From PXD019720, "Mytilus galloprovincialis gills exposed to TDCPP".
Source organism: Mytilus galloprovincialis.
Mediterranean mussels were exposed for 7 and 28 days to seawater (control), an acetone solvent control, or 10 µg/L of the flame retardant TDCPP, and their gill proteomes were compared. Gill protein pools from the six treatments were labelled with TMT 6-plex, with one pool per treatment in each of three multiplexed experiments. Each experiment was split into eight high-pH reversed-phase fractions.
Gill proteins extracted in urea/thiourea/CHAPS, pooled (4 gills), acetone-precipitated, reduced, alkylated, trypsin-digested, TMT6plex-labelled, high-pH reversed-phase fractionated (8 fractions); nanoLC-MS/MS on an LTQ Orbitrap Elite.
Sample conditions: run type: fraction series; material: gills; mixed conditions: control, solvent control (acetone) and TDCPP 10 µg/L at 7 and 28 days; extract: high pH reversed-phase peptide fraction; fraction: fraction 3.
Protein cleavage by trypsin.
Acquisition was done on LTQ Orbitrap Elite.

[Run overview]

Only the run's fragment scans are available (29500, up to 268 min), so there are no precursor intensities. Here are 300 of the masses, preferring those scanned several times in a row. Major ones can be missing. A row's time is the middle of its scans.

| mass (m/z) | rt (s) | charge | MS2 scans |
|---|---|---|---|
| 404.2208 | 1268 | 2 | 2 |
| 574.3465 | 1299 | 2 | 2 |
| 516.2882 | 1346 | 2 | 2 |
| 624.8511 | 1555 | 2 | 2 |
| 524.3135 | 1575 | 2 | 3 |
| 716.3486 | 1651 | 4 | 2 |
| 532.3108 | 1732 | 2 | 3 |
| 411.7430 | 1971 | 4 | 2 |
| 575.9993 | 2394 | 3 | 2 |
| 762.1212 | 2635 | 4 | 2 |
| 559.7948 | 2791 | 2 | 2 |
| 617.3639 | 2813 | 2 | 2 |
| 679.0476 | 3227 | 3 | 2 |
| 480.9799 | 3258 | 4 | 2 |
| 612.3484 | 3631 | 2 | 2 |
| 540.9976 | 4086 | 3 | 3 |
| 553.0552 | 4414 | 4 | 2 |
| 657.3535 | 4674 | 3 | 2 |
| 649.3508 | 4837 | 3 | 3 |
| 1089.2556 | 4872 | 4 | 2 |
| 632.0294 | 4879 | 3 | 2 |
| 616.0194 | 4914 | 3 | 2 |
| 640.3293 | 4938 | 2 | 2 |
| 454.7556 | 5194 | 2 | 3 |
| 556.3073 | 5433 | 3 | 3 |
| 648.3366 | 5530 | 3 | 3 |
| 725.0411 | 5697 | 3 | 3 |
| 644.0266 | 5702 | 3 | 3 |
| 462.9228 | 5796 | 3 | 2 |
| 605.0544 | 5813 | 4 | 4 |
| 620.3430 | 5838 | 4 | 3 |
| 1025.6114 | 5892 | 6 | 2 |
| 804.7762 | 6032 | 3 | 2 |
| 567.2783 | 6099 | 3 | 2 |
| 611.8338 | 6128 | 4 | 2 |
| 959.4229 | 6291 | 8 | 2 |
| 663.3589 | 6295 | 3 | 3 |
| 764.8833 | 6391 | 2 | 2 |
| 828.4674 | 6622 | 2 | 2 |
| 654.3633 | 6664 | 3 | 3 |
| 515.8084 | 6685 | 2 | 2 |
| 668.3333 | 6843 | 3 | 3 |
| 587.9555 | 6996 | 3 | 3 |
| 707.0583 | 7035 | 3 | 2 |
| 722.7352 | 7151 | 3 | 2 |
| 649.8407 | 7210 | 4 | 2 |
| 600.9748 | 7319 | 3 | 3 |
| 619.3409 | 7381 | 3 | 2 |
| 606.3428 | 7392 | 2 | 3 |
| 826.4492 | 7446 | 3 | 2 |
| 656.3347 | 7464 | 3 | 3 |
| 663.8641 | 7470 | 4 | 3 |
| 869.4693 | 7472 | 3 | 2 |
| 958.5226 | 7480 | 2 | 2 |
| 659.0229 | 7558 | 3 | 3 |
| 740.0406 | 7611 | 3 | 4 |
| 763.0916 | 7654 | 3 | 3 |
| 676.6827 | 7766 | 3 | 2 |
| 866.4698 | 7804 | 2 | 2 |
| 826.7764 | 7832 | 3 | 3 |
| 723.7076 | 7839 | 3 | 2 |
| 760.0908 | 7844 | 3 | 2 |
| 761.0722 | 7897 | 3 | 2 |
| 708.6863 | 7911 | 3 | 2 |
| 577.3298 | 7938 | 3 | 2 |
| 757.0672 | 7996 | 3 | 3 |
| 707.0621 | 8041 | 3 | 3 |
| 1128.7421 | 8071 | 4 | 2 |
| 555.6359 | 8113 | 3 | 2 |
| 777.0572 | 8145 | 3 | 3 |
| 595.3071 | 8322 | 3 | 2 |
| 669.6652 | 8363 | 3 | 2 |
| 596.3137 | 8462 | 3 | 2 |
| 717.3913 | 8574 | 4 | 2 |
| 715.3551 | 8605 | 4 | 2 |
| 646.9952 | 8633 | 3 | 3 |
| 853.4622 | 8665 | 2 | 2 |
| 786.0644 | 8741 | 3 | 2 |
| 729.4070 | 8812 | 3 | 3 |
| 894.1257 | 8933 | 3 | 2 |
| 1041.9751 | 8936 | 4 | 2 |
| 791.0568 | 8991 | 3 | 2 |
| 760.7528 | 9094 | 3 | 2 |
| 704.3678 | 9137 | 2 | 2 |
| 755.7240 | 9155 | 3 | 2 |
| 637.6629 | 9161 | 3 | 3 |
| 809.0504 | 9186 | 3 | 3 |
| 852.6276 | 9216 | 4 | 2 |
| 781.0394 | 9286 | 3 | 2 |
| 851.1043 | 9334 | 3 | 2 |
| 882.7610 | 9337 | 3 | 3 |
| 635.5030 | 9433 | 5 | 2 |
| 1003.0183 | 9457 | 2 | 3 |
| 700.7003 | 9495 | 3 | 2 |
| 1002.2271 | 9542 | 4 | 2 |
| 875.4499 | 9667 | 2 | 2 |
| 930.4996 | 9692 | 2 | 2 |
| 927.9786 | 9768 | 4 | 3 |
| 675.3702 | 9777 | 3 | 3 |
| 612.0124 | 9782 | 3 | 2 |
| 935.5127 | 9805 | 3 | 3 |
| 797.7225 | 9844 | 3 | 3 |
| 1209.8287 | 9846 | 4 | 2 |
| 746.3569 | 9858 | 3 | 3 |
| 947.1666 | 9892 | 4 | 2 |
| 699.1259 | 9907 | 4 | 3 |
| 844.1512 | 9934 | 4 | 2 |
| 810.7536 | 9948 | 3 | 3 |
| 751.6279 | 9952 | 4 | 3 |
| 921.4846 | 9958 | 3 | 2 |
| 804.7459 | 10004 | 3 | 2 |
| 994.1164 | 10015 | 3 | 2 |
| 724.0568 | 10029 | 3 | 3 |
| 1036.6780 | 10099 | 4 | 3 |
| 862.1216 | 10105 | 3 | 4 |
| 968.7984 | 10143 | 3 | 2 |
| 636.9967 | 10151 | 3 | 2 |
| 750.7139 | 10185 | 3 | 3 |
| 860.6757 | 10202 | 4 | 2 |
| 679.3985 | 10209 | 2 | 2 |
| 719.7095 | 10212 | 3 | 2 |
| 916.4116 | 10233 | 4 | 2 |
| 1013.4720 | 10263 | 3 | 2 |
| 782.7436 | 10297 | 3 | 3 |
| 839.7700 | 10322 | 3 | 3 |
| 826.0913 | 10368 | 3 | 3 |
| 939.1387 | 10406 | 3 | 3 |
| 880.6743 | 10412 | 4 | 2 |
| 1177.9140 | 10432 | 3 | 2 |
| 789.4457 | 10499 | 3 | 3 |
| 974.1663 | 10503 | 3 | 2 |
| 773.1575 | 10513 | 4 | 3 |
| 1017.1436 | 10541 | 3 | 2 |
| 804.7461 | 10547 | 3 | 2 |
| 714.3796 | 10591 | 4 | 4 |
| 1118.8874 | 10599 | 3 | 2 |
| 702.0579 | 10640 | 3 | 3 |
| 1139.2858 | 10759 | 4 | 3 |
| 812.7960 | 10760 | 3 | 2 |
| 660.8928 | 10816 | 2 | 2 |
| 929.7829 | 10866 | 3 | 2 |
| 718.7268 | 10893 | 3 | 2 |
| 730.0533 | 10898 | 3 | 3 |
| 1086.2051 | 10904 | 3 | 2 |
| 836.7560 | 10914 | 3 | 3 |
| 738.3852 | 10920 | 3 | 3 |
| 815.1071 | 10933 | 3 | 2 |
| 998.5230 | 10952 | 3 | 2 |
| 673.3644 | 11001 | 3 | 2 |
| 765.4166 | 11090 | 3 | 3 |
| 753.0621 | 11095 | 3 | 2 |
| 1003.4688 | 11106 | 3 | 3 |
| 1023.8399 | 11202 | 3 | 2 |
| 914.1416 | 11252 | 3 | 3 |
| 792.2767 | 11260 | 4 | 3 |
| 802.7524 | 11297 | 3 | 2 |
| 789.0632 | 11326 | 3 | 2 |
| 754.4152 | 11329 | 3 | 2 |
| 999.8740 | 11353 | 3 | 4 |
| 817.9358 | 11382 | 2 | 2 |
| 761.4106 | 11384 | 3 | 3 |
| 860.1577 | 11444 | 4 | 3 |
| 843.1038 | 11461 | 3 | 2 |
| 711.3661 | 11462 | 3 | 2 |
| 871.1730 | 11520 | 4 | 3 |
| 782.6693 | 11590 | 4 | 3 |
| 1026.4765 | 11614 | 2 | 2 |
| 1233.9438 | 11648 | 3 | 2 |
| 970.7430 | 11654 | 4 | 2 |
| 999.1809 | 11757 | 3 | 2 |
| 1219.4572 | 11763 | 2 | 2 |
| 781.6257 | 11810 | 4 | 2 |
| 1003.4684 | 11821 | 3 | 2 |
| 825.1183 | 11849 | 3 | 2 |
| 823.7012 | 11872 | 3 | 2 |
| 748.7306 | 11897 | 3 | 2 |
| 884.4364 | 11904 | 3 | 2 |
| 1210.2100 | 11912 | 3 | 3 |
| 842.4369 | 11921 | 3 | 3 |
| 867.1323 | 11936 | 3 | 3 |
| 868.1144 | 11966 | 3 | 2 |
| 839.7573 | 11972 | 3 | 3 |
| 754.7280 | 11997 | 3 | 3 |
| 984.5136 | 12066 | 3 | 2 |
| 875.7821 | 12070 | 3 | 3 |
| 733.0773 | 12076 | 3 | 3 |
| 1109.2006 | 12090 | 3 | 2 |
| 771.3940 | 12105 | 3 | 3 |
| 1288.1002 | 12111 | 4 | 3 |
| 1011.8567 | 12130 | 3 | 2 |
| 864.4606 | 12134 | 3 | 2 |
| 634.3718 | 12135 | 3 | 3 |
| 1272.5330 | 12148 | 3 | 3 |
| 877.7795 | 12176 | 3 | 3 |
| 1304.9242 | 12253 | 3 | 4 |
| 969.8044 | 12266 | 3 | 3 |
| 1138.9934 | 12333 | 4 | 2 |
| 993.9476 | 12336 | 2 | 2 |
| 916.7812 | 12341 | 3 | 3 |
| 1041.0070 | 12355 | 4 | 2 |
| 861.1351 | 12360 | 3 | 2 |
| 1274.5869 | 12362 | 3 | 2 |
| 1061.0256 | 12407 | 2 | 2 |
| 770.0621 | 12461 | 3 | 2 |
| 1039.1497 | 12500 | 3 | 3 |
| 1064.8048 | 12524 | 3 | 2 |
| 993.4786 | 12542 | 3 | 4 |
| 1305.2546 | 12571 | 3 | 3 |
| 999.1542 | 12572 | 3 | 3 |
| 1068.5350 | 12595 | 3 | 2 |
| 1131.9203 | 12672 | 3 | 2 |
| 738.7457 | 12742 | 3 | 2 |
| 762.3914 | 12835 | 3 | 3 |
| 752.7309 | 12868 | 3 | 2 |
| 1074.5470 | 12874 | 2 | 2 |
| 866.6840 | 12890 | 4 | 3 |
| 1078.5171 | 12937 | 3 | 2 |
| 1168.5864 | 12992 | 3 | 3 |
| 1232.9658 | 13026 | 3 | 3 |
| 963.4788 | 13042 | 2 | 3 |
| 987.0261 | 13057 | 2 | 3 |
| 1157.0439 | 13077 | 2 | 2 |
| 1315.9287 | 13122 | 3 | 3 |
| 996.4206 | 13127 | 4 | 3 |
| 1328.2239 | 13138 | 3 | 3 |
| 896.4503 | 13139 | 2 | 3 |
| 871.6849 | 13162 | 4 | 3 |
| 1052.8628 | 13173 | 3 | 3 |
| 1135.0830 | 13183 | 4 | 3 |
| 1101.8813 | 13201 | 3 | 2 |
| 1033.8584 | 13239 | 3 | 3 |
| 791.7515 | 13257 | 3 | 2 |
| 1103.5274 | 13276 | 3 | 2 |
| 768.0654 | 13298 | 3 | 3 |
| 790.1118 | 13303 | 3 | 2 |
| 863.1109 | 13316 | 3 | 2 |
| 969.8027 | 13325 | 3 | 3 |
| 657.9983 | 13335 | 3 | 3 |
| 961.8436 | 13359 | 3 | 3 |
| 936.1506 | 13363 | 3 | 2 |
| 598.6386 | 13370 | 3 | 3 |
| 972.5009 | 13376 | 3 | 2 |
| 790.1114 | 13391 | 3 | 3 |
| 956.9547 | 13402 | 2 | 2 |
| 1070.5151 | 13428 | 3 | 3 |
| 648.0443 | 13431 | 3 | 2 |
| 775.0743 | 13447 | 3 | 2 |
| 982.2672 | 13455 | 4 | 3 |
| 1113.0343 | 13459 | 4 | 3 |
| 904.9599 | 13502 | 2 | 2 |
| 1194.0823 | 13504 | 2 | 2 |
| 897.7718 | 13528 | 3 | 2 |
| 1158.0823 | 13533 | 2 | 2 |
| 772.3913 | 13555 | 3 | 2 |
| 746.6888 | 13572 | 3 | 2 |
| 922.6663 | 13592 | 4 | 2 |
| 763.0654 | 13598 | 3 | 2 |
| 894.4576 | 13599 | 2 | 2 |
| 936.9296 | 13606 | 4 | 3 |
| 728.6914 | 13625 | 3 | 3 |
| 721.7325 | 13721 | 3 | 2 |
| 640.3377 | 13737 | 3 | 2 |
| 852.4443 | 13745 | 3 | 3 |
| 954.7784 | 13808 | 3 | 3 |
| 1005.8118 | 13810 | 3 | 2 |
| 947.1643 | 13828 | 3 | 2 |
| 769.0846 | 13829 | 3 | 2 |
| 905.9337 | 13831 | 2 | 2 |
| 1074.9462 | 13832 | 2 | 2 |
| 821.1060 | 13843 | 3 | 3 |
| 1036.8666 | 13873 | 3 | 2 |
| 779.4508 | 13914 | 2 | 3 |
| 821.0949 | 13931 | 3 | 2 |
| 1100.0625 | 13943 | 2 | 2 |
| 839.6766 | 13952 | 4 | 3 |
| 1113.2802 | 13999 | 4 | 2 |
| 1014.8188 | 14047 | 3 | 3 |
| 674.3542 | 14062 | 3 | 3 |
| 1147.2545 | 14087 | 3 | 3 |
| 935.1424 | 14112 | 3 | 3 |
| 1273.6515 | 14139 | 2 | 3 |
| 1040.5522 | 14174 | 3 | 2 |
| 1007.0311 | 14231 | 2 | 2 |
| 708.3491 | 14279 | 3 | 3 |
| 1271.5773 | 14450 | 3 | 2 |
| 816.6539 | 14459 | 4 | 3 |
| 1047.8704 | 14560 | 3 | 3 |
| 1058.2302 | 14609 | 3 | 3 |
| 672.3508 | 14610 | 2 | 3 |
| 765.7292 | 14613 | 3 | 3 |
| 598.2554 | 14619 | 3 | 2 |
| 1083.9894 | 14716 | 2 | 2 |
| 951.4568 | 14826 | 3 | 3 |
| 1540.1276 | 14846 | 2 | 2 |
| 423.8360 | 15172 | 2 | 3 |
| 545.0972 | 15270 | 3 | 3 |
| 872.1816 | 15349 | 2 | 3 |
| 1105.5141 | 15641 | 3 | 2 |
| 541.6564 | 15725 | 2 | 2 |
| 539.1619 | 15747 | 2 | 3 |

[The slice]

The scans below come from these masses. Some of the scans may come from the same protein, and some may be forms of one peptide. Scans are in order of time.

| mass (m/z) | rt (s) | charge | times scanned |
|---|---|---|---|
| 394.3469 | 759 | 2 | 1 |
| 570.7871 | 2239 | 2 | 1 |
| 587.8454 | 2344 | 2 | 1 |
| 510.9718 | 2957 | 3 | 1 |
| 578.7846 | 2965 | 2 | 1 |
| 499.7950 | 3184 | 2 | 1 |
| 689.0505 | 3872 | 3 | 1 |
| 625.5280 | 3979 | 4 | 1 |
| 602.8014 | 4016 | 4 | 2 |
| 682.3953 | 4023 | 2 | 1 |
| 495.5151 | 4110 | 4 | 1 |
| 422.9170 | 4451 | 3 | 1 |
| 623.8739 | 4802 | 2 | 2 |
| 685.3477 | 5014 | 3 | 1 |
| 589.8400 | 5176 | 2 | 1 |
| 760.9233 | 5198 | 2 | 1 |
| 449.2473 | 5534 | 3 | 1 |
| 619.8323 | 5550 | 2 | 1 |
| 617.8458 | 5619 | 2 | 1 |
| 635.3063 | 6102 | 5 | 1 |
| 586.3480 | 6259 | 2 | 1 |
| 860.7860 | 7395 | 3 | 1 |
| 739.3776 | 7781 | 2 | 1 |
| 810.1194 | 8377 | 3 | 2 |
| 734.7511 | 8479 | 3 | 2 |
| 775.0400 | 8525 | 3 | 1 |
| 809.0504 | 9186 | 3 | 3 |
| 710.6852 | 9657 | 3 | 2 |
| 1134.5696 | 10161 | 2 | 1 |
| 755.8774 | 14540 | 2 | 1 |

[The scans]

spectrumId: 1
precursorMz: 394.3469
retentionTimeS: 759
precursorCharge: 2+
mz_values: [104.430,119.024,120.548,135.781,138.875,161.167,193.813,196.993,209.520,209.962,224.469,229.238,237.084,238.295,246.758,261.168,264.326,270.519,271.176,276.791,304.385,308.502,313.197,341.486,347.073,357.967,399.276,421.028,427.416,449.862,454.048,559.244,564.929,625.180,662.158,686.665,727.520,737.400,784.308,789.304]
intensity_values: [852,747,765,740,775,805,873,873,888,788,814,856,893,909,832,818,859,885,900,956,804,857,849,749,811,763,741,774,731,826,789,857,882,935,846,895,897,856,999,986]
Ions assigned: no ion series assigned
Proposed sequence: unassigned

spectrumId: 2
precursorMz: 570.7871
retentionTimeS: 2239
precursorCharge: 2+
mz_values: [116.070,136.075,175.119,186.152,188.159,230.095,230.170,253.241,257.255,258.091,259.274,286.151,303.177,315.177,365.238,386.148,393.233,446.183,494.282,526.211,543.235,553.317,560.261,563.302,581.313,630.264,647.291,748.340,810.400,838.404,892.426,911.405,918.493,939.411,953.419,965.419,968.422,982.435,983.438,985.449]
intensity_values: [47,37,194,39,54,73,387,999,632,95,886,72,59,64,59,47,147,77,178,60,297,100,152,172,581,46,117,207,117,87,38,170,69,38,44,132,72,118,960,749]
Ions assigned: y1 (175.119) | y2 (303.177) | y4 (560.261) | y5 (647.291) | y6 (748.340) | b1 (393.233) | b2 (494.282) | b3 (581.313) | b5 (838.404) | y2-NH3 (286.151) | y3-NH3 (446.183) | y4-NH3 (543.235) | y5-NH3 (630.264) | b3-H2O (563.302) | a1 (365.238) | a3 (553.317) | a5 (810.400) | int PC(cam)Q (386.148) | Y immonium (136.075) | intact tag (230.170)
Proposed sequence: (tmt)-YTSPC(cam)QR, 99%

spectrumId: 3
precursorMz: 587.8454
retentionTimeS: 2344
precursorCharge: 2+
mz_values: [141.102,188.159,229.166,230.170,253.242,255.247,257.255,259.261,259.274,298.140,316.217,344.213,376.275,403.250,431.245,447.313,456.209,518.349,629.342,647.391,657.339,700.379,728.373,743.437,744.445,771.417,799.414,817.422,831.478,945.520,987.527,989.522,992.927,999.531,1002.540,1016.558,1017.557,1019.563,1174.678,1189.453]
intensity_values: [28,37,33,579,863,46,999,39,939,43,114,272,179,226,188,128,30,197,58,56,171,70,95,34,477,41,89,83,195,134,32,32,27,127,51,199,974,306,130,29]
Ions assigned: y1 (376.275) | y2 (447.313) | y3 (518.349) | y4 (647.391) | y5 (744.445) | y6 (831.478) | b1 (344.213) | b2 (431.245) | b4 (657.339) | b5 (728.373) | b6 (799.414) | a1 (316.217) | a2 (403.250) | a4 (629.342) | a5 (700.379) | a6 (771.417) | precursor (1174.678) | int PEA (298.140) | intact tag (230.170)
Proposed sequence: (tmt)-NSPEAAK(tmt), 99%

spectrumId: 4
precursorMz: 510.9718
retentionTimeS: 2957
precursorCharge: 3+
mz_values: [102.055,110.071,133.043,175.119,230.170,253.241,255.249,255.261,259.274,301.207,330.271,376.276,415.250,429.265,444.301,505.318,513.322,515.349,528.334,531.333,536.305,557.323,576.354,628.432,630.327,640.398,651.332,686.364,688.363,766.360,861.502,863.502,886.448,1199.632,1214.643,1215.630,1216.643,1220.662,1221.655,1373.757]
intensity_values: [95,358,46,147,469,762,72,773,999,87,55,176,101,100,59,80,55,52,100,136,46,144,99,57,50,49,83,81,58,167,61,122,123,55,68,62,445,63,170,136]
Ions assigned: y1 (175.119) | b1 (301.207) | b2 (429.265) | b3 (557.323) | b4 (686.364) | b6 (886.448) | y2-NH3 (515.349) | y3-NH3 (628.432) | E immonium (102.055) | intact tag (230.170)
Proposed sequence: (tmt)-AQQEAELK(tmt)R, 90%

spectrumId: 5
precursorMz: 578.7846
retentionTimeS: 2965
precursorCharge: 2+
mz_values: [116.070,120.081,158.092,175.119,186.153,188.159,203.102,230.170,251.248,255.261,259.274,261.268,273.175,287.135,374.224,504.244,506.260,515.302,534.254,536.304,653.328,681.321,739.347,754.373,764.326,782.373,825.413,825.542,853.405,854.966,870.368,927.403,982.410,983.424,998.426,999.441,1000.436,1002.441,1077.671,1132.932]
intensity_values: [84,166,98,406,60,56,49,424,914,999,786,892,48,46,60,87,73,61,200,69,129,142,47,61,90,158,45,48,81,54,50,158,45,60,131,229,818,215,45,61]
Ions assigned: y1 (175.119) | y7 (870.368) | b2 (374.224) | b3 (534.254) | b4 (681.321) | b5 (782.373) | b6 (853.405) | y1-NH3 (158.092) | y2-NH3 (287.135) | a3 (506.260) | a4 (653.328) | a5 (754.373) | a6 (825.413) | F immonium (120.081) | intact tag (230.170)
Proposed sequence: (tmt)-GSC(cam)FTAER, 99%

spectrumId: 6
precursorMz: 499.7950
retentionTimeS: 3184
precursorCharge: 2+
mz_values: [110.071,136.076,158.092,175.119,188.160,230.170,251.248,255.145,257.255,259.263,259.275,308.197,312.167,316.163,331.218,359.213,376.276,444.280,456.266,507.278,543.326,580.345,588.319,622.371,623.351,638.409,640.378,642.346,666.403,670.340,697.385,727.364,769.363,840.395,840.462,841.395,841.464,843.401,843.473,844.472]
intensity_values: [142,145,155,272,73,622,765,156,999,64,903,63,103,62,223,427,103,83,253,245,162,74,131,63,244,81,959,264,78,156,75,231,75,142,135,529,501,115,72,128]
Ions assigned: y1 (175.119) | y5 (543.326) | y6 (640.378) | b1 (359.213) | b2 (456.266) | b4 (666.403) | y1-NH3 (158.092) | y3-NH3 (316.163) | y6-H2O (622.371) | y6-NH3 (623.351) | a1 (331.218) | a4 (638.409) | int PPI (308.197) | intact tag (230.170)
Proposed sequence: (tmt)-EPPISAR, 95%

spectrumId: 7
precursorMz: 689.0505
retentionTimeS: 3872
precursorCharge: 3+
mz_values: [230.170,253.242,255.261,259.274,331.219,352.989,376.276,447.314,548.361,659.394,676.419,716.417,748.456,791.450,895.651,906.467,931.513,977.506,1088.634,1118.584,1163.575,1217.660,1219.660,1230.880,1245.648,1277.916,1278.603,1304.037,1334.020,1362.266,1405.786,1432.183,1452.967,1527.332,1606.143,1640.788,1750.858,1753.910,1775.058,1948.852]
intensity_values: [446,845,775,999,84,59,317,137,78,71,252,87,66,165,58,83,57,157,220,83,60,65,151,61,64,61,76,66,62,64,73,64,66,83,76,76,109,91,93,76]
Ions assigned: y1 (376.276) | y2 (447.314) | y3 (548.361) | y4 (676.419) | y5 (791.450) | y6 (906.467) | y7 (977.506) | y9 (1163.575) | y10 (1278.603) | b1 (331.219) | b6 (1088.634) | y4-NH3 (659.394) | intact tag (230.170)
Proposed sequence: (tmt)-TK(tmt)VDADAN(deam)DQTAK(tmt), 99%

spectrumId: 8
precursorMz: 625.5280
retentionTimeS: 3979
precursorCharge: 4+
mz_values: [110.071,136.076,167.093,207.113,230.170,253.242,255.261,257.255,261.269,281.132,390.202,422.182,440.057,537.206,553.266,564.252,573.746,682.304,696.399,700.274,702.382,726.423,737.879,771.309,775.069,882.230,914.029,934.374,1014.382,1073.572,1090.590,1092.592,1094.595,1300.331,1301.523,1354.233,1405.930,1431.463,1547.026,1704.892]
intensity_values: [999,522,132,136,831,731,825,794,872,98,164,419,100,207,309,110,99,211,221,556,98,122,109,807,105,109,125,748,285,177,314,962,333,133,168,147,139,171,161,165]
Ions assigned: y3 (422.182) | y4 (537.206) | y5 (700.274) | y6 (771.309) | y7 (934.374) | b1 (390.202) | b2 (553.266) | b3 (682.304) | b6 (1014.382) | H immonium (110.071) | Y immonium (136.076) | intact tag (230.170)
Proposed sequence: (tmt)-C(cam)YEC(cam)GDK(tmt)GHYAYDC(cam)SR, 99%

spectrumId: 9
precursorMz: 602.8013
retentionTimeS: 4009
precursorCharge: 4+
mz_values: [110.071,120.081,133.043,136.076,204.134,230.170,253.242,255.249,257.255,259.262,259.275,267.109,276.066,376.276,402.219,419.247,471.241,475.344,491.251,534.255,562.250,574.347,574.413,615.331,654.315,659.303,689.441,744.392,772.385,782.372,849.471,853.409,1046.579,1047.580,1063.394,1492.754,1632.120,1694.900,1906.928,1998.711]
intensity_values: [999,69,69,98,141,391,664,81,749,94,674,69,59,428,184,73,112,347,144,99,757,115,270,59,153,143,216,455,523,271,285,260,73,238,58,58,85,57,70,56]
Ions assigned: y1 (376.276) | y2 (475.344) | y3 (574.413) | y4 (689.441) | y5 (849.471) | b2 (402.219) | b3 (562.250) | b4 (659.303) | b5 (772.385) | a3 (534.255) | a5 (744.392) | int HE (267.109) | int DC(cam) (276.066) | H immonium (110.071) | C(cam) immonium (133.043) | intact tag (230.170)
Proposed sequence: (tmt)-GDC(cam)PIHEAAQGGHC(cam)DVVK(tmt), 99%

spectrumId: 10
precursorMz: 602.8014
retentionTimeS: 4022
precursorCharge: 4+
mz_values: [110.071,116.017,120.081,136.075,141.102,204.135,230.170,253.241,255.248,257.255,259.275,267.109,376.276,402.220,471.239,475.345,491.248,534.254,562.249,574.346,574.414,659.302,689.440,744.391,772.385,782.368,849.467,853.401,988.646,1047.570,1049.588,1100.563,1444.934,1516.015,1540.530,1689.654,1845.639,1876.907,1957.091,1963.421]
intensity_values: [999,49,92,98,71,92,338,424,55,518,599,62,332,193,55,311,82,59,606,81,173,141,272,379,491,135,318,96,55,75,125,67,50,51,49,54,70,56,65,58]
Same precursor as scan 9 and at about the same time. Shared peaks include that scan's b3, b4, b5, y1, y2, y3, y4 and y5.
Ions assigned: y1 (376.276) | y2 (475.345) | y3 (574.414) | y4 (689.440) | y5 (849.467) | y8 (1100.563) | b2 (402.220) | b3 (562.249) | b4 (659.302) | b5 (772.385) | a3 (534.254) | a5 (744.391) | int HE (267.109) | H immonium (110.071) | intact tag (230.170)
Proposed sequence: (tmt)-GDC(cam)PIHEAAQGGHC(cam)DVVK(tmt), 99%

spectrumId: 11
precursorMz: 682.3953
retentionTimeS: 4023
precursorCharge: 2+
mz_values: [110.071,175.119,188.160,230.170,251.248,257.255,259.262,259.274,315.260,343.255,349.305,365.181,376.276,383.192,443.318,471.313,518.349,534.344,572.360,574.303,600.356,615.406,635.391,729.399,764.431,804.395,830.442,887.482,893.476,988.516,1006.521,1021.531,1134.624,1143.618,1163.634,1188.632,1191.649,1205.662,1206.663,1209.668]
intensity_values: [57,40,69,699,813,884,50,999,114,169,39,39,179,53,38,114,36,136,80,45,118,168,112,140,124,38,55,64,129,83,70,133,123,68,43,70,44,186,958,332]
Ions assigned: y1 (376.276) | y3 (534.344) | y4 (635.391) | y5 (764.431) | y6 (893.476) | y7 (1021.531) | b1 (343.255) | b2 (471.313) | b3 (600.356) | b4 (729.399) | b5 (830.442) | b7 (988.516) | a1 (315.260) | a2 (443.318) | a3 (572.360) | intact tag (230.170)
Proposed sequence: (tmt)-LQEETGTK(tmt), 99%

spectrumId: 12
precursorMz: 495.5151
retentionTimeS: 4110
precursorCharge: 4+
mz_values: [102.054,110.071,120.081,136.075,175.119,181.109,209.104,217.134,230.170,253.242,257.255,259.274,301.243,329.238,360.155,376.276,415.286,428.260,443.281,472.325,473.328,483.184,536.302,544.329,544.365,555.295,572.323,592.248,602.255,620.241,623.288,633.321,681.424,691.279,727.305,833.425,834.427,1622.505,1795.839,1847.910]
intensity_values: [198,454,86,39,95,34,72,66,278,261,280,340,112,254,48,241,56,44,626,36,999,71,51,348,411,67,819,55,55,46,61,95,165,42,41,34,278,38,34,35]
Ions assigned: y1 (376.276) | y2 (473.328) | y3 (544.365) | y4 (681.424) | b1 (329.238) | b2 (443.281) | b3 (572.323) | b3-NH3 (555.295) | a1 (301.243) | a2 (415.286) | a3 (544.329) | int HA-CO (181.109) | int HA (209.104) | int PFD (360.155) | int DETH (483.184) | int PFDETH (727.305) | E immonium (102.054) | H immonium (110.071) | F immonium (120.081) | intact tag (230.170)
Proposed sequence: (tmt)-VNEPFDETHHAPK(tmt), 99%

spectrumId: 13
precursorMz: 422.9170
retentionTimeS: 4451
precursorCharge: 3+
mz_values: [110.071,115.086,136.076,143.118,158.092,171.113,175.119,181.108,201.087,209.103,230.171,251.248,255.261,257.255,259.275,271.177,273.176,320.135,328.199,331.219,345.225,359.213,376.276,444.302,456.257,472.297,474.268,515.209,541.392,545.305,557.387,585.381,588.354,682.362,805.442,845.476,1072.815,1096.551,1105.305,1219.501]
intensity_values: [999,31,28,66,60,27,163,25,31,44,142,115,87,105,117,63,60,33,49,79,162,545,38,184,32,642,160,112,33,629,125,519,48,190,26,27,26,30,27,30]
Ions assigned: y1 (175.119) | y3 (345.225) | y4 (474.268) | y5 (545.305) | y6 (682.362) | b1 (359.213) | b2 (472.297) | b3 (585.381) | y1-NH3 (158.092) | y2-NH3 (271.177) | y3-NH3 (328.199) | y4-H2O (456.257) | a1 (331.219) | a2 (444.302) | a3 (557.387) | int GI-CO (143.118) | int GI (171.113) | int HA-CO (181.108) | int AE (201.087) | int HA (209.103) | H immonium (110.071) | intact tag (230.171)
Proposed sequence: (tmt)-EILHAEGIR, 99%

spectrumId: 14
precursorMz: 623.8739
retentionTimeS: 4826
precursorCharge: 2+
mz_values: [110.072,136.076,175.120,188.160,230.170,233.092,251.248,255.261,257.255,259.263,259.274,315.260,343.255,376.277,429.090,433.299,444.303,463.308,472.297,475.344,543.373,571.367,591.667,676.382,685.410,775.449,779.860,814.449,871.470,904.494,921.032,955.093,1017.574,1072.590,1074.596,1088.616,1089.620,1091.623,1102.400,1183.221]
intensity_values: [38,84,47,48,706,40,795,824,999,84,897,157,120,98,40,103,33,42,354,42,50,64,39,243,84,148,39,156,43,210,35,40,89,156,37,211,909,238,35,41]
Ions assigned: y1 (376.277) | y2 (433.299) | y4 (676.382) | y5 (775.449) | y6 (904.494) | b1 (343.255) | b2 (472.297) | b3 (571.367) | b4 (685.410) | b5 (814.449) | b6 (871.470) | a1 (315.260) | a2 (444.303) | a3 (543.373) | intact tag (230.170)
Proposed sequence: (tmt)-IEVNEGK(tmt), 90%

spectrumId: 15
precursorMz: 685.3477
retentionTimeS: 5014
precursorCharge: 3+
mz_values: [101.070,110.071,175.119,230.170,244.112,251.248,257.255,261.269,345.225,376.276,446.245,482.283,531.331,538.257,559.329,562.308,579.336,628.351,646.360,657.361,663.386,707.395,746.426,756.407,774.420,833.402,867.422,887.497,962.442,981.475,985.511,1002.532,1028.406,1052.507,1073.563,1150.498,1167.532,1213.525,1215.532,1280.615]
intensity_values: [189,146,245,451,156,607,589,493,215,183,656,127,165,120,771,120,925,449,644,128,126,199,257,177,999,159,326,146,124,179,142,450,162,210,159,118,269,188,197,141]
Ions assigned: y1 (175.119) | y3 (345.225) | y4 (482.283) | y5 (579.336) | y6 (707.395) | y7 (867.422) | y8 (981.475) | y9 (1052.507) | y10 (1167.532) | y11 (1280.615) | b2 (446.245) | b3 (559.329) | b4 (646.360) | b5 (774.420) | b6 (887.497) | b7 (1002.532) | b8 (1073.563) | y5-NH3 (562.308) | y10-NH3 (1150.498) | b4-H2O (628.351) | b5-H2O (756.407) | b7-NH3 (985.511) | a3 (531.331) | a5 (746.426) | Q immonium (101.070) | H immonium (110.071) | intact tag (230.170)
Proposed sequence: (tmt)-SEISQLDANC(cam)QPHGIR, 99%

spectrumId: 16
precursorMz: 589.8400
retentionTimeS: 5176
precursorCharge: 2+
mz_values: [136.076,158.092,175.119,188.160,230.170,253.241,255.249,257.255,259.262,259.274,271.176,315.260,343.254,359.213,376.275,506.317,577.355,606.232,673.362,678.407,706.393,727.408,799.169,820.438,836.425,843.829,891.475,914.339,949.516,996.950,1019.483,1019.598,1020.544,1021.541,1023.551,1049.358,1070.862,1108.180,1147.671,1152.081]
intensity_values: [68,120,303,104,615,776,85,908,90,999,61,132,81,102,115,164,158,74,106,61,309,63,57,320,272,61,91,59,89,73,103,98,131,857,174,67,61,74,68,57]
Ions assigned: y1 (175.119) | y6 (673.362) | y7 (836.425) | b1 (343.254) | b2 (506.317) | b3 (577.355) | b4 (706.393) | b5 (820.438) | b6 (891.475) | y1-NH3 (158.092) | y2-NH3 (271.176) | a1 (315.260) | Y immonium (136.076) | intact tag (230.170)
Proposed sequence: (tmt)-IYAENAIR, 99%

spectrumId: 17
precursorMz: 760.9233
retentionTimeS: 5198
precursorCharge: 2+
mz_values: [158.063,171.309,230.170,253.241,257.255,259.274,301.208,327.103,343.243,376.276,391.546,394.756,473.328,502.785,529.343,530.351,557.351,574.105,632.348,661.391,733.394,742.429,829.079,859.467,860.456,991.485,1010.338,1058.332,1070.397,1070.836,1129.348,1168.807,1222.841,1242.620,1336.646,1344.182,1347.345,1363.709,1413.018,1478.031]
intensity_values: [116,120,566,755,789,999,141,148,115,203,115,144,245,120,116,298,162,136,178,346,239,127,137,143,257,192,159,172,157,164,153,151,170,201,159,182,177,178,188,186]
Ions assigned: y1 (376.276) | y2 (473.328) | y3 (530.351) | y4 (661.391) | b1 (301.208) | b4 (632.348) | b6 (860.456) | intact tag (230.170)
Proposed sequence: (tmt)-ATTEEVMGPK(tmt), 99%

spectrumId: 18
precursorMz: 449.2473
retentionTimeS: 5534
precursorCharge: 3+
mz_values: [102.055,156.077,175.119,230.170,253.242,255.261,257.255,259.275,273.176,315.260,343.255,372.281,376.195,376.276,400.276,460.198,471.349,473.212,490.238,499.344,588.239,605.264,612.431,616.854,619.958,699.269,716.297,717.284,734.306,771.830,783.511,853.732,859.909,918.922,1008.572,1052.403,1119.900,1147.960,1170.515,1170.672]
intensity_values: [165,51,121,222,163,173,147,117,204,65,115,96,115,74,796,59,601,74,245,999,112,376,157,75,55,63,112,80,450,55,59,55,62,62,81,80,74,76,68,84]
Ions assigned: y1 (175.119) | y3 (376.195) | y4 (490.238) | y5 (605.264) | y6 (734.306) | b1 (343.255) | b2 (400.276) | b3 (499.344) | b4 (612.431) | y4-NH3 (473.212) | y5-NH3 (588.239) | y6-H2O (716.297) | y6-NH3 (717.284) | a1 (315.260) | a2 (372.281) | a3 (471.349) | E immonium (102.055) | intact tag (230.170)
Proposed sequence: (tmt)-LGVIEDNSNR, 99%

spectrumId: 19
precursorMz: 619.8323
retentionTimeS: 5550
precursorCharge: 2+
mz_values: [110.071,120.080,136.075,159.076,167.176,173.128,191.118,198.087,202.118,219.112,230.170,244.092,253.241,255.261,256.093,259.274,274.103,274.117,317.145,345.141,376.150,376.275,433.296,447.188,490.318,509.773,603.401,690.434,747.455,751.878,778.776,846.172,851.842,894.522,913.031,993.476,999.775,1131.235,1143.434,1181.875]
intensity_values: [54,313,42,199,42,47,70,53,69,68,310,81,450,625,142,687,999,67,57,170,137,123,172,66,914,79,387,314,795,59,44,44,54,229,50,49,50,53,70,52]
Ions assigned: y1 (376.275) | y2 (433.296) | y3 (490.318) | y4 (603.401) | y5 (690.434) | y6 (747.455) | y7 (894.522) | b2 (159.076) | b3 (274.103) | b4 (345.141) | b3-H2O (256.093) | a4 (317.145) | int AF-CO (191.118) | int AF (219.112) | int GDA (244.092) | F immonium (120.080) | intact tag (230.170)
Proposed sequence: TGDAFGSLGGK(tmt), 99%

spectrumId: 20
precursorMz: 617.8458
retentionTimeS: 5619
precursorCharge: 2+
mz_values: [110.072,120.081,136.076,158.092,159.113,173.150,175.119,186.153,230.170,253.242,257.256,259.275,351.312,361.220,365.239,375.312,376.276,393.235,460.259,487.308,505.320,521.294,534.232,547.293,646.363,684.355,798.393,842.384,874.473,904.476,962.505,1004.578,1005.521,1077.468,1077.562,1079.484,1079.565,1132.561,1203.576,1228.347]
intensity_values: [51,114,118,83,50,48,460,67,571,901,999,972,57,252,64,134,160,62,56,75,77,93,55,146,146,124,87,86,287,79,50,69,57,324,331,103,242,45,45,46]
Ions assigned: y1 (175.119) | y3 (361.220) | y8 (904.476) | b2 (460.259) | b3 (547.293) | b4 (646.363) | b6 (874.473) | y1-NH3 (158.092) | intact tag (230.170)
Proposed sequence: (tmt)-TESVLDSVR, 99%

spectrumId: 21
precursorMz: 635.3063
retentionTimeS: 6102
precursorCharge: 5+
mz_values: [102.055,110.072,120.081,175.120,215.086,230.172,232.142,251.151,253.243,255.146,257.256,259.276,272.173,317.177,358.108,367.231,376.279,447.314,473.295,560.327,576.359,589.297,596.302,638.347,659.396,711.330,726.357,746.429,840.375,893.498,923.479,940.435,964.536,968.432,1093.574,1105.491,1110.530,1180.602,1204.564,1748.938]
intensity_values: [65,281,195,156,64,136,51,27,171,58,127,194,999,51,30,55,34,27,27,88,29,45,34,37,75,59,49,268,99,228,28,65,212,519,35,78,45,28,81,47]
Ions assigned: y1 (175.120) | y2 (272.173) | b1 (367.231) | b3 (596.302) | b4 (711.330) | b5 (840.375) | b6 (968.432) | b7 (1105.491) | b8 (1204.564) | y2-NH3 (255.146) | a6 (940.435) | int K(tmt)D (473.295) | int SK(tmt)D (560.327) | int VSK(tmt)D (659.396) | E immonium (102.055) | H immonium (110.072) | F immonium (120.081) | intact tag (230.172)
Proposed sequence: (tmt)-HNDDEQHVWESDSEAFSVSK(tmt)DPR, 90%

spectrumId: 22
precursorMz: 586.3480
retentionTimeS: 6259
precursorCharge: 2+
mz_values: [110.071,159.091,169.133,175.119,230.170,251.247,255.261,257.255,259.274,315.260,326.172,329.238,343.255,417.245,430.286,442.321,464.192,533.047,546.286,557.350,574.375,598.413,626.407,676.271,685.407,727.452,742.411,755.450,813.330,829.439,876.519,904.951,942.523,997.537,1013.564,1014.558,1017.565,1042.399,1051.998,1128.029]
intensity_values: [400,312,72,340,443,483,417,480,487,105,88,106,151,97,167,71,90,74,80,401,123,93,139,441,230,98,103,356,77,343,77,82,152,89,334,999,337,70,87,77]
Ions assigned: y1 (175.119) | y3 (417.245) | y4 (546.286) | y6 (742.411) | y7 (829.439) | b1 (343.255) | b2 (430.286) | b4 (626.407) | b5 (755.450) | a1 (315.260) | a4 (598.413) | a5 (727.452) | int PVE (326.172) | intact tag (230.170)
Proposed sequence: (tmt)-ISPVELER, 98%
Probably co-isolated: (tmt)-VLDQWAHPDRC(cam)E (3+), giving b2 (442.321) | y3 (464.192) | b3 (557.350) | y5 (676.271) | b4 (685.407) | y6 (813.330) | b6 (942.523)

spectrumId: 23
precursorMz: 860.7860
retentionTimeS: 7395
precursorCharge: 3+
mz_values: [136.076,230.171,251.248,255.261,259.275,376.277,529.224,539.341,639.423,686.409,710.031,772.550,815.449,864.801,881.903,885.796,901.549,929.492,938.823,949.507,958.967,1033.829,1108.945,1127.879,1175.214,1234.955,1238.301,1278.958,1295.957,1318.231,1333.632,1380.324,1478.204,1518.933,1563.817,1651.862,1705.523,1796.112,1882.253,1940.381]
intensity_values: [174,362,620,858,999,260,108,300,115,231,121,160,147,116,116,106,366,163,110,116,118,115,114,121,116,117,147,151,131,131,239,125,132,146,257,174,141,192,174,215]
Ions assigned: y1 (376.277) | y2 (539.341) | y3 (686.409) | y4 (815.449) | y5 (929.492) | b4 (901.549) | b10 (1651.862) | y8-NH3 (1333.632) | Y immonium (136.076) | intact tag (230.171)
Proposed sequence: (tmt)-K(tmt)QADITDEEYNEFYK(tmt), 90%

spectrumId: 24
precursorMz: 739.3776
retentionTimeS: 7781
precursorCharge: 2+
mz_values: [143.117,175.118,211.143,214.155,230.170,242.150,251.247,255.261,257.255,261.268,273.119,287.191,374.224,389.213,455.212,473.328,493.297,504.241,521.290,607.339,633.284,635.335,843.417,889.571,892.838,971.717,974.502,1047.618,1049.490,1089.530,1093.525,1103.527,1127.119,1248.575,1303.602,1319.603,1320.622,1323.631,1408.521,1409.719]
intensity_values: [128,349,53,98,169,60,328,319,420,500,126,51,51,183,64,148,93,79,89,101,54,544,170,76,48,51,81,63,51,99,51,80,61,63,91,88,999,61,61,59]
Ions assigned: y1 (175.118) | y3 (389.213) | y4 (504.241) | y5 (633.284) | y7 (843.417) | b1 (287.191) | b2 (374.224) | b3 (521.290) | b4 (635.335) | b8 (1089.530) | y2-NH3 (273.119) | a3 (493.297) | a4 (607.339) | int PLED (455.212) | intact tag (230.170)
Proposed sequence: (tmt)-GSFNPLEDVDR, 99%

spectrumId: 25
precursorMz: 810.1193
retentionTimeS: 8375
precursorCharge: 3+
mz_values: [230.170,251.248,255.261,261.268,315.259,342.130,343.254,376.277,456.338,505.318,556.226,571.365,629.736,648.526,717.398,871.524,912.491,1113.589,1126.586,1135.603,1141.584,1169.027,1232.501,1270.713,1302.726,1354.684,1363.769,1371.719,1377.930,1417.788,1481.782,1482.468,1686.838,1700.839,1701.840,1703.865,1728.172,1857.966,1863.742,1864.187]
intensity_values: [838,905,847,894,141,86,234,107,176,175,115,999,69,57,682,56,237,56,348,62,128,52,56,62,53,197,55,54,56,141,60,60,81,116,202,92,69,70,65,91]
Ions assigned: y1 (376.277) | y2 (505.318) | y4 (717.398) | y8 (1417.788) | y12 (1857.966) | b1 (343.254) | b2 (456.338) | b3 (571.365) | b6 (912.491) | b8 (1126.586) | b10 (1354.684) | a1 (315.259) | int DPE (342.130) | int PEDVD (556.226) | intact tag (230.170)
Proposed sequence: (tmt)-LLDPEDVDVEK(tmt)PDEK(tmt), 99%

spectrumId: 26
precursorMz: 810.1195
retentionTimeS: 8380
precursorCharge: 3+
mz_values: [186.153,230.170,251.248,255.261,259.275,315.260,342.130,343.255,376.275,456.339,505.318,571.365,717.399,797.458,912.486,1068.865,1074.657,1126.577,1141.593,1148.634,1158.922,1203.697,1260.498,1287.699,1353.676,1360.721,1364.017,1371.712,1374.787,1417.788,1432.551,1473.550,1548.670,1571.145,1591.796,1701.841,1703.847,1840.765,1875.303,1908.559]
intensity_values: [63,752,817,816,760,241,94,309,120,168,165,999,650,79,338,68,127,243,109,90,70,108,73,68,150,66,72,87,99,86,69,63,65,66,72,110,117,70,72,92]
The same precursor as scan 25 and at about the same time. The peaks in common include that scan's b2, b3, b6, b8, y1, y2, y4 and y8.
Ions assigned: y1 (376.275) | y2 (505.318) | y4 (717.399) | y5 (1074.657) | y6 (1203.697) | y8 (1417.788) | b1 (343.255) | b2 (456.339) | b3 (571.365) | b5 (797.458) | b6 (912.486) | b8 (1126.577) | a1 (315.260) | int DPE (342.130) | intact tag (230.170)
Proposed sequence: (tmt)-LLDPEDVDVEK(tmt)PDEK(tmt), 99%

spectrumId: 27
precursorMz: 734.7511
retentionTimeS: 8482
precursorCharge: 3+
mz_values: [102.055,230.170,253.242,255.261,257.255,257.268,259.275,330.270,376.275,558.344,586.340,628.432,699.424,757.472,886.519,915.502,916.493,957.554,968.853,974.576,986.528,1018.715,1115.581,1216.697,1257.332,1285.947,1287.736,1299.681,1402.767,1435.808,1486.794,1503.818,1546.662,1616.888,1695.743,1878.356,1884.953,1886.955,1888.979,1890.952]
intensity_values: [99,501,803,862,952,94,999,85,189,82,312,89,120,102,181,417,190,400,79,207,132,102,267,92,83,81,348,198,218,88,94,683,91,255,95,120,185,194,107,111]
Ions assigned: y1 (376.275) | y6 (974.576) | y8 (1216.697) | y9 (1287.736) | y10 (1402.767) | y11 (1503.818) | y12 (1616.888) | b3 (586.340) | b4 (699.424) | b6 (915.502) | b7 (986.528) | b8 (1115.581) | b10 (1299.681) | y3-NH3 (628.432) | y4-NH3 (757.472) | y5-NH3 (886.519) | y6-NH3 (957.554) | y11-NH3 (1486.794) | a3 (558.344) | E immonium (102.055) | intact tag (230.170)
Proposed sequence: (ac)-ADK(tmt)LTDAEIAEELRK(tmt), 99%

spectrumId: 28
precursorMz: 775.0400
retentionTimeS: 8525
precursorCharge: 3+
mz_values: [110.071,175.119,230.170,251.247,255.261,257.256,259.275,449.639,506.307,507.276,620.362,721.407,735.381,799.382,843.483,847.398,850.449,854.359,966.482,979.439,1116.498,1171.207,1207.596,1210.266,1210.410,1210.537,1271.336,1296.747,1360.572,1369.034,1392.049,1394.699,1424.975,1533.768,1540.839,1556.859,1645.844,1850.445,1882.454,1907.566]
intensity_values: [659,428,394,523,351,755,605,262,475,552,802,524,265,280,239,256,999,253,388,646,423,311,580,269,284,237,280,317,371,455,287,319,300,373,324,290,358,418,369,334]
Ions assigned: y1 (175.119) | y4 (506.307) | y6 (735.381) | y8 (979.439) | y9 (1116.498) | y11 (1360.572) | b3 (507.276) | b4 (620.362) | b5 (721.407) | b6 (850.449) | b9 (1207.596) | y7-NH3 (847.398) | H immonium (110.071) | intact tag (230.170)
Proposed sequence: (tmt)-GGYLTEIEDHDENDFIAR, 99%

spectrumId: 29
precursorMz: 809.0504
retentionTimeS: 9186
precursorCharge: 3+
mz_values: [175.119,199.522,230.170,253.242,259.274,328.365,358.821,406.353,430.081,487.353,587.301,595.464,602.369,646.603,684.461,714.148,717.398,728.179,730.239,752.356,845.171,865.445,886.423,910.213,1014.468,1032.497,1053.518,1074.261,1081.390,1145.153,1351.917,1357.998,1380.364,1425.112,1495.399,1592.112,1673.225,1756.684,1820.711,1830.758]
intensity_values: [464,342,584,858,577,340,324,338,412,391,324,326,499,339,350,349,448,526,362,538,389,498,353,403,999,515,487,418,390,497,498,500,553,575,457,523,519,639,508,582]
Ions assigned: y1 (175.119) | y6 (752.356) | y7 (865.445) | y9 (1053.518) | b7 (1014.468) | intact tag (230.170)
Proposed sequence: (tmt)-FFSSNSDTEQTSLGEYVER, 90%

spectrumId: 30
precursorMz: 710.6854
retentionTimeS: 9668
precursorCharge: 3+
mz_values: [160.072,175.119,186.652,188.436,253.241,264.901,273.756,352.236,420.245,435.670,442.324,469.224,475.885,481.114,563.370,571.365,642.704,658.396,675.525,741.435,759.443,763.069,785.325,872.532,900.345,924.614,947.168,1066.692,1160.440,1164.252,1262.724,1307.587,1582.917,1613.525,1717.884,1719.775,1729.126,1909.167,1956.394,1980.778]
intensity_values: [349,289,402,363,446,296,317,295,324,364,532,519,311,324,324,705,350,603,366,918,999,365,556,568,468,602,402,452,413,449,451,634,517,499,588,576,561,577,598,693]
Ions assigned: y1 (175.119) | y3 (469.224) | y6 (785.325) | y7 (900.345) | b2 (442.324) | b3 (571.365) | b4 (658.396) | b5 (759.443) | b6 (872.532) | b5-H2O (741.435)
Proposed sequence: (tmt)-VLESTIVC(cam)VDNSDYMR, 99%

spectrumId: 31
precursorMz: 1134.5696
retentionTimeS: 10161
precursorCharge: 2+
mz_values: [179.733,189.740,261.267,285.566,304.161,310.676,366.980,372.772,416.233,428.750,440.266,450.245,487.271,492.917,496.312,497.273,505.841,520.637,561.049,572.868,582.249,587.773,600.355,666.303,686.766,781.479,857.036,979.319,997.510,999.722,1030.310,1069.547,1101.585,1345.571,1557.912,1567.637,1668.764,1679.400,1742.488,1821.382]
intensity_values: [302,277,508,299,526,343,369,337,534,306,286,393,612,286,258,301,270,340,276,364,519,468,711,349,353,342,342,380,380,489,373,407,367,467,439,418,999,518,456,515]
Ions assigned: y2 (304.161) | y4 (582.249) | y14 (1668.764) | b2 (416.233) | b3 (487.271) | b4 (600.355)
Proposed sequence: (tmt)-ADALPNIYTNVGLDYDER, 90%

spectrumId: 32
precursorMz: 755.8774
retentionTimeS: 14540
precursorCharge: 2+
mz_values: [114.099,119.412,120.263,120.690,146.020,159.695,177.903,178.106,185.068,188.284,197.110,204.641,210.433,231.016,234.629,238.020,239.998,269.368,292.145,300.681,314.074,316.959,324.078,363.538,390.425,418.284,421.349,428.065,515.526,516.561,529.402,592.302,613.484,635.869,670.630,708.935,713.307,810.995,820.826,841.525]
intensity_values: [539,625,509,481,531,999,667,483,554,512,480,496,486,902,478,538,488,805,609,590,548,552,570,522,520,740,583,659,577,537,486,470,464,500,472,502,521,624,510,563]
Ions assigned: no ion series assigned
Proposed sequence: unassigned

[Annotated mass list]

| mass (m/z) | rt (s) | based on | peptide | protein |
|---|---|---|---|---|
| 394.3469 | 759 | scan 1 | unlabelled | - |
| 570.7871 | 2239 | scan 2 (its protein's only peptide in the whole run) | (tmt)-YTSPC(cam)QR | apelB (rests on one peptide) |
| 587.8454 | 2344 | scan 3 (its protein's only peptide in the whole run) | (tmt)-NSPEAAK(tmt) | Protein disulfide isomerase family A, member 5 (A0A8B6H751) (rests on one peptide) |
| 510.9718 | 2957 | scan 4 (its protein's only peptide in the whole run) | (tmt)-AQQEAELK(tmt)R | Uncharacterized protein (A0A8B6F5F5) (rests on one peptide) |
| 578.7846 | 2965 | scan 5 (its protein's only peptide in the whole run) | (tmt)-GSC(cam)FTAER | Beta-ureidopropionase (A0A8B6BRQ2) (rests on one peptide) |
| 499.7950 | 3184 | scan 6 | (tmt)-EPPISAR | PID domain-containing protein (A0A8B6CF89) |
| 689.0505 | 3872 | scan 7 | (tmt)-TK(tmt)VDADAN(deam)DQTAK(tmt) | Heat shock protein 90kDa beta (A0A8B6BR27) |
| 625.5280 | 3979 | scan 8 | (tmt)-C(cam)YEC(cam)GDK(tmt)GHYAYDC(cam)SR | Splicing factor, arginine/serine-rich 7 (A0A8B6DCD8) |
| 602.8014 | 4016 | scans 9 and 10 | (tmt)-GDC(cam)PIHEAAQGGHC(cam)DVVK(tmt) | Uncharacterized protein (A0A8B6G7P5) |
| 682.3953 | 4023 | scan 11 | (tmt)-LQEETGTK(tmt) | KH domain-containing, RNA-binding, signal transduction-associated protein 2 (A0A8B6BSC1) |
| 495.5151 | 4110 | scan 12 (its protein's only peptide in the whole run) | (tmt)-VNEPFDETHHAPK(tmt) | Phosphatidylinositol transfer protein N-terminal domain-containing protein (A0A8B6HP84) (rests on one peptide) |
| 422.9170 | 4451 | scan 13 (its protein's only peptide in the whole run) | (tmt)-EILHAEGIR | Solute carrier family 25 (Mitochondrial ornithine transporter) member 2/15 (A0A8B6BM49) (rests on one peptide) |
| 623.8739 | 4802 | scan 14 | (tmt)-IEVNEGK(tmt) | Endoplasmic reticulum-Golgi intermediate compartment protein 1 (A0A8B6EDP9) |
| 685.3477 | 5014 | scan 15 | (tmt)-SEISQLDANC(cam)QPHGIR | KH domain-containing, RNA-binding, signal transduction-associated protein 2 (A0A8B6BSC1) |
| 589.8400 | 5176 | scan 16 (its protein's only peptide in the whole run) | (tmt)-IYAENAIR | Charged multivesicular body protein 1 (A0A8B6G3E3) (rests on one peptide) |
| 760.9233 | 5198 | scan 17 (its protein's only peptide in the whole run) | (tmt)-ATTEEVMGPK(tmt) | Phosphatidylinositol-binding clathrin assembly protein (A0A8B6DG25) (rests on one peptide) |
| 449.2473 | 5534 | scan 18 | (tmt)-LGVIEDNSNR | Heat shock protein 90kDa beta (A0A8B6BR27) |
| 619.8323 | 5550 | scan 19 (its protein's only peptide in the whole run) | TGDAFGSLGGK(tmt) | Uncharacterized protein (A0A8B6EQN5) (rests on one peptide) |
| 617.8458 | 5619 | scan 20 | (tmt)-TESVLDSVR | Uncharacterized protein (A0A8B6G7P5) |
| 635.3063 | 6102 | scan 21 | (tmt)-HNDDEQHVWESDSEAFSVSK(tmt)DPR | Heat shock protein 90kDa beta (A0A8B6BR27) |
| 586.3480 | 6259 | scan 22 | (tmt)-ISPVELER | Cadherin EGF LAG seven-pass G-type receptor 1 (A0A8B6F1B6) |
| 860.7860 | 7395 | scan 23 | (tmt)-K(tmt)QADITDEEYNEFYK(tmt) | a variant or close relative of Heat shock protein 90kDa beta (A0A8B6BR27) |
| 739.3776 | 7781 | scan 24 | (tmt)-GSFNPLEDVDR | Endoplasmic reticulum-Golgi intermediate compartment protein 1 (A0A8B6EDP9) |
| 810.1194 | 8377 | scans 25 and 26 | (tmt)-LLDPEDVDVEK(tmt)PDEK(tmt) | Nesprin-1 (A0A8B6GHV0) |
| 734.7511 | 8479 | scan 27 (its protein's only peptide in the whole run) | (ac)-ADK(tmt)LTDAEIAEELRK(tmt) | Inner nuclear membrane protein Man1 (A0A8B6DTL7) (rests on one peptide) |
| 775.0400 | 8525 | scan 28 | (tmt)-GGYLTEIEDHDENDFIAR | C-type lectin domain-containing protein (A0A3L5TS86) |
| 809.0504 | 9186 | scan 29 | (tmt)-FFSSNSDTEQTSLGEYVER | Heat shock protein 90kDa beta (A0A8B6BR27) |
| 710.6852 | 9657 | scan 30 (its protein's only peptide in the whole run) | (tmt)-VLESTIVC(cam)VDNSDYMR | 26S proteasome non-ATPase regulatory subunit 4 (A0A8B6FUD2) (rests on one peptide) |
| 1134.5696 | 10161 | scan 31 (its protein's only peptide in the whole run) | (tmt)-ADALPNIYTNVGLDYDER | Prohibitin (A0A8B6G5S6) (rests on one peptide) |
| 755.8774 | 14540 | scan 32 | unlabelled | - |

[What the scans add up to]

- Scans 7, 18, 21, 23 and 29: 5 peptides of Heat shock protein 90kDa beta (MGAL_10B072105, A0A8B6BR27) or of its close relatives.
- Scans 9, 10 and 20: 2 peptides of Uncharacterized protein (MGAL_10B031123, A0A8B6G7P5). These scans cover residues 617-634 and 1575-1583 of its 1822 residues.
- Scans 11 and 15: 2 peptides of KH domain-containing, RNA-binding, signal transduction-associated protein 2 (MGAL_10B024109, A0A8B6BSC1). These scans cover residues 67-82 and 144-151 of its 411 residues.
- Scans 14 and 24: 2 peptides of Endoplasmic reticulum-Golgi intermediate compartment protein 1 (MGAL_10B013827, A0A8B6EDP9). These scans cover residues 106-112 and 166-176 of its 290 residues.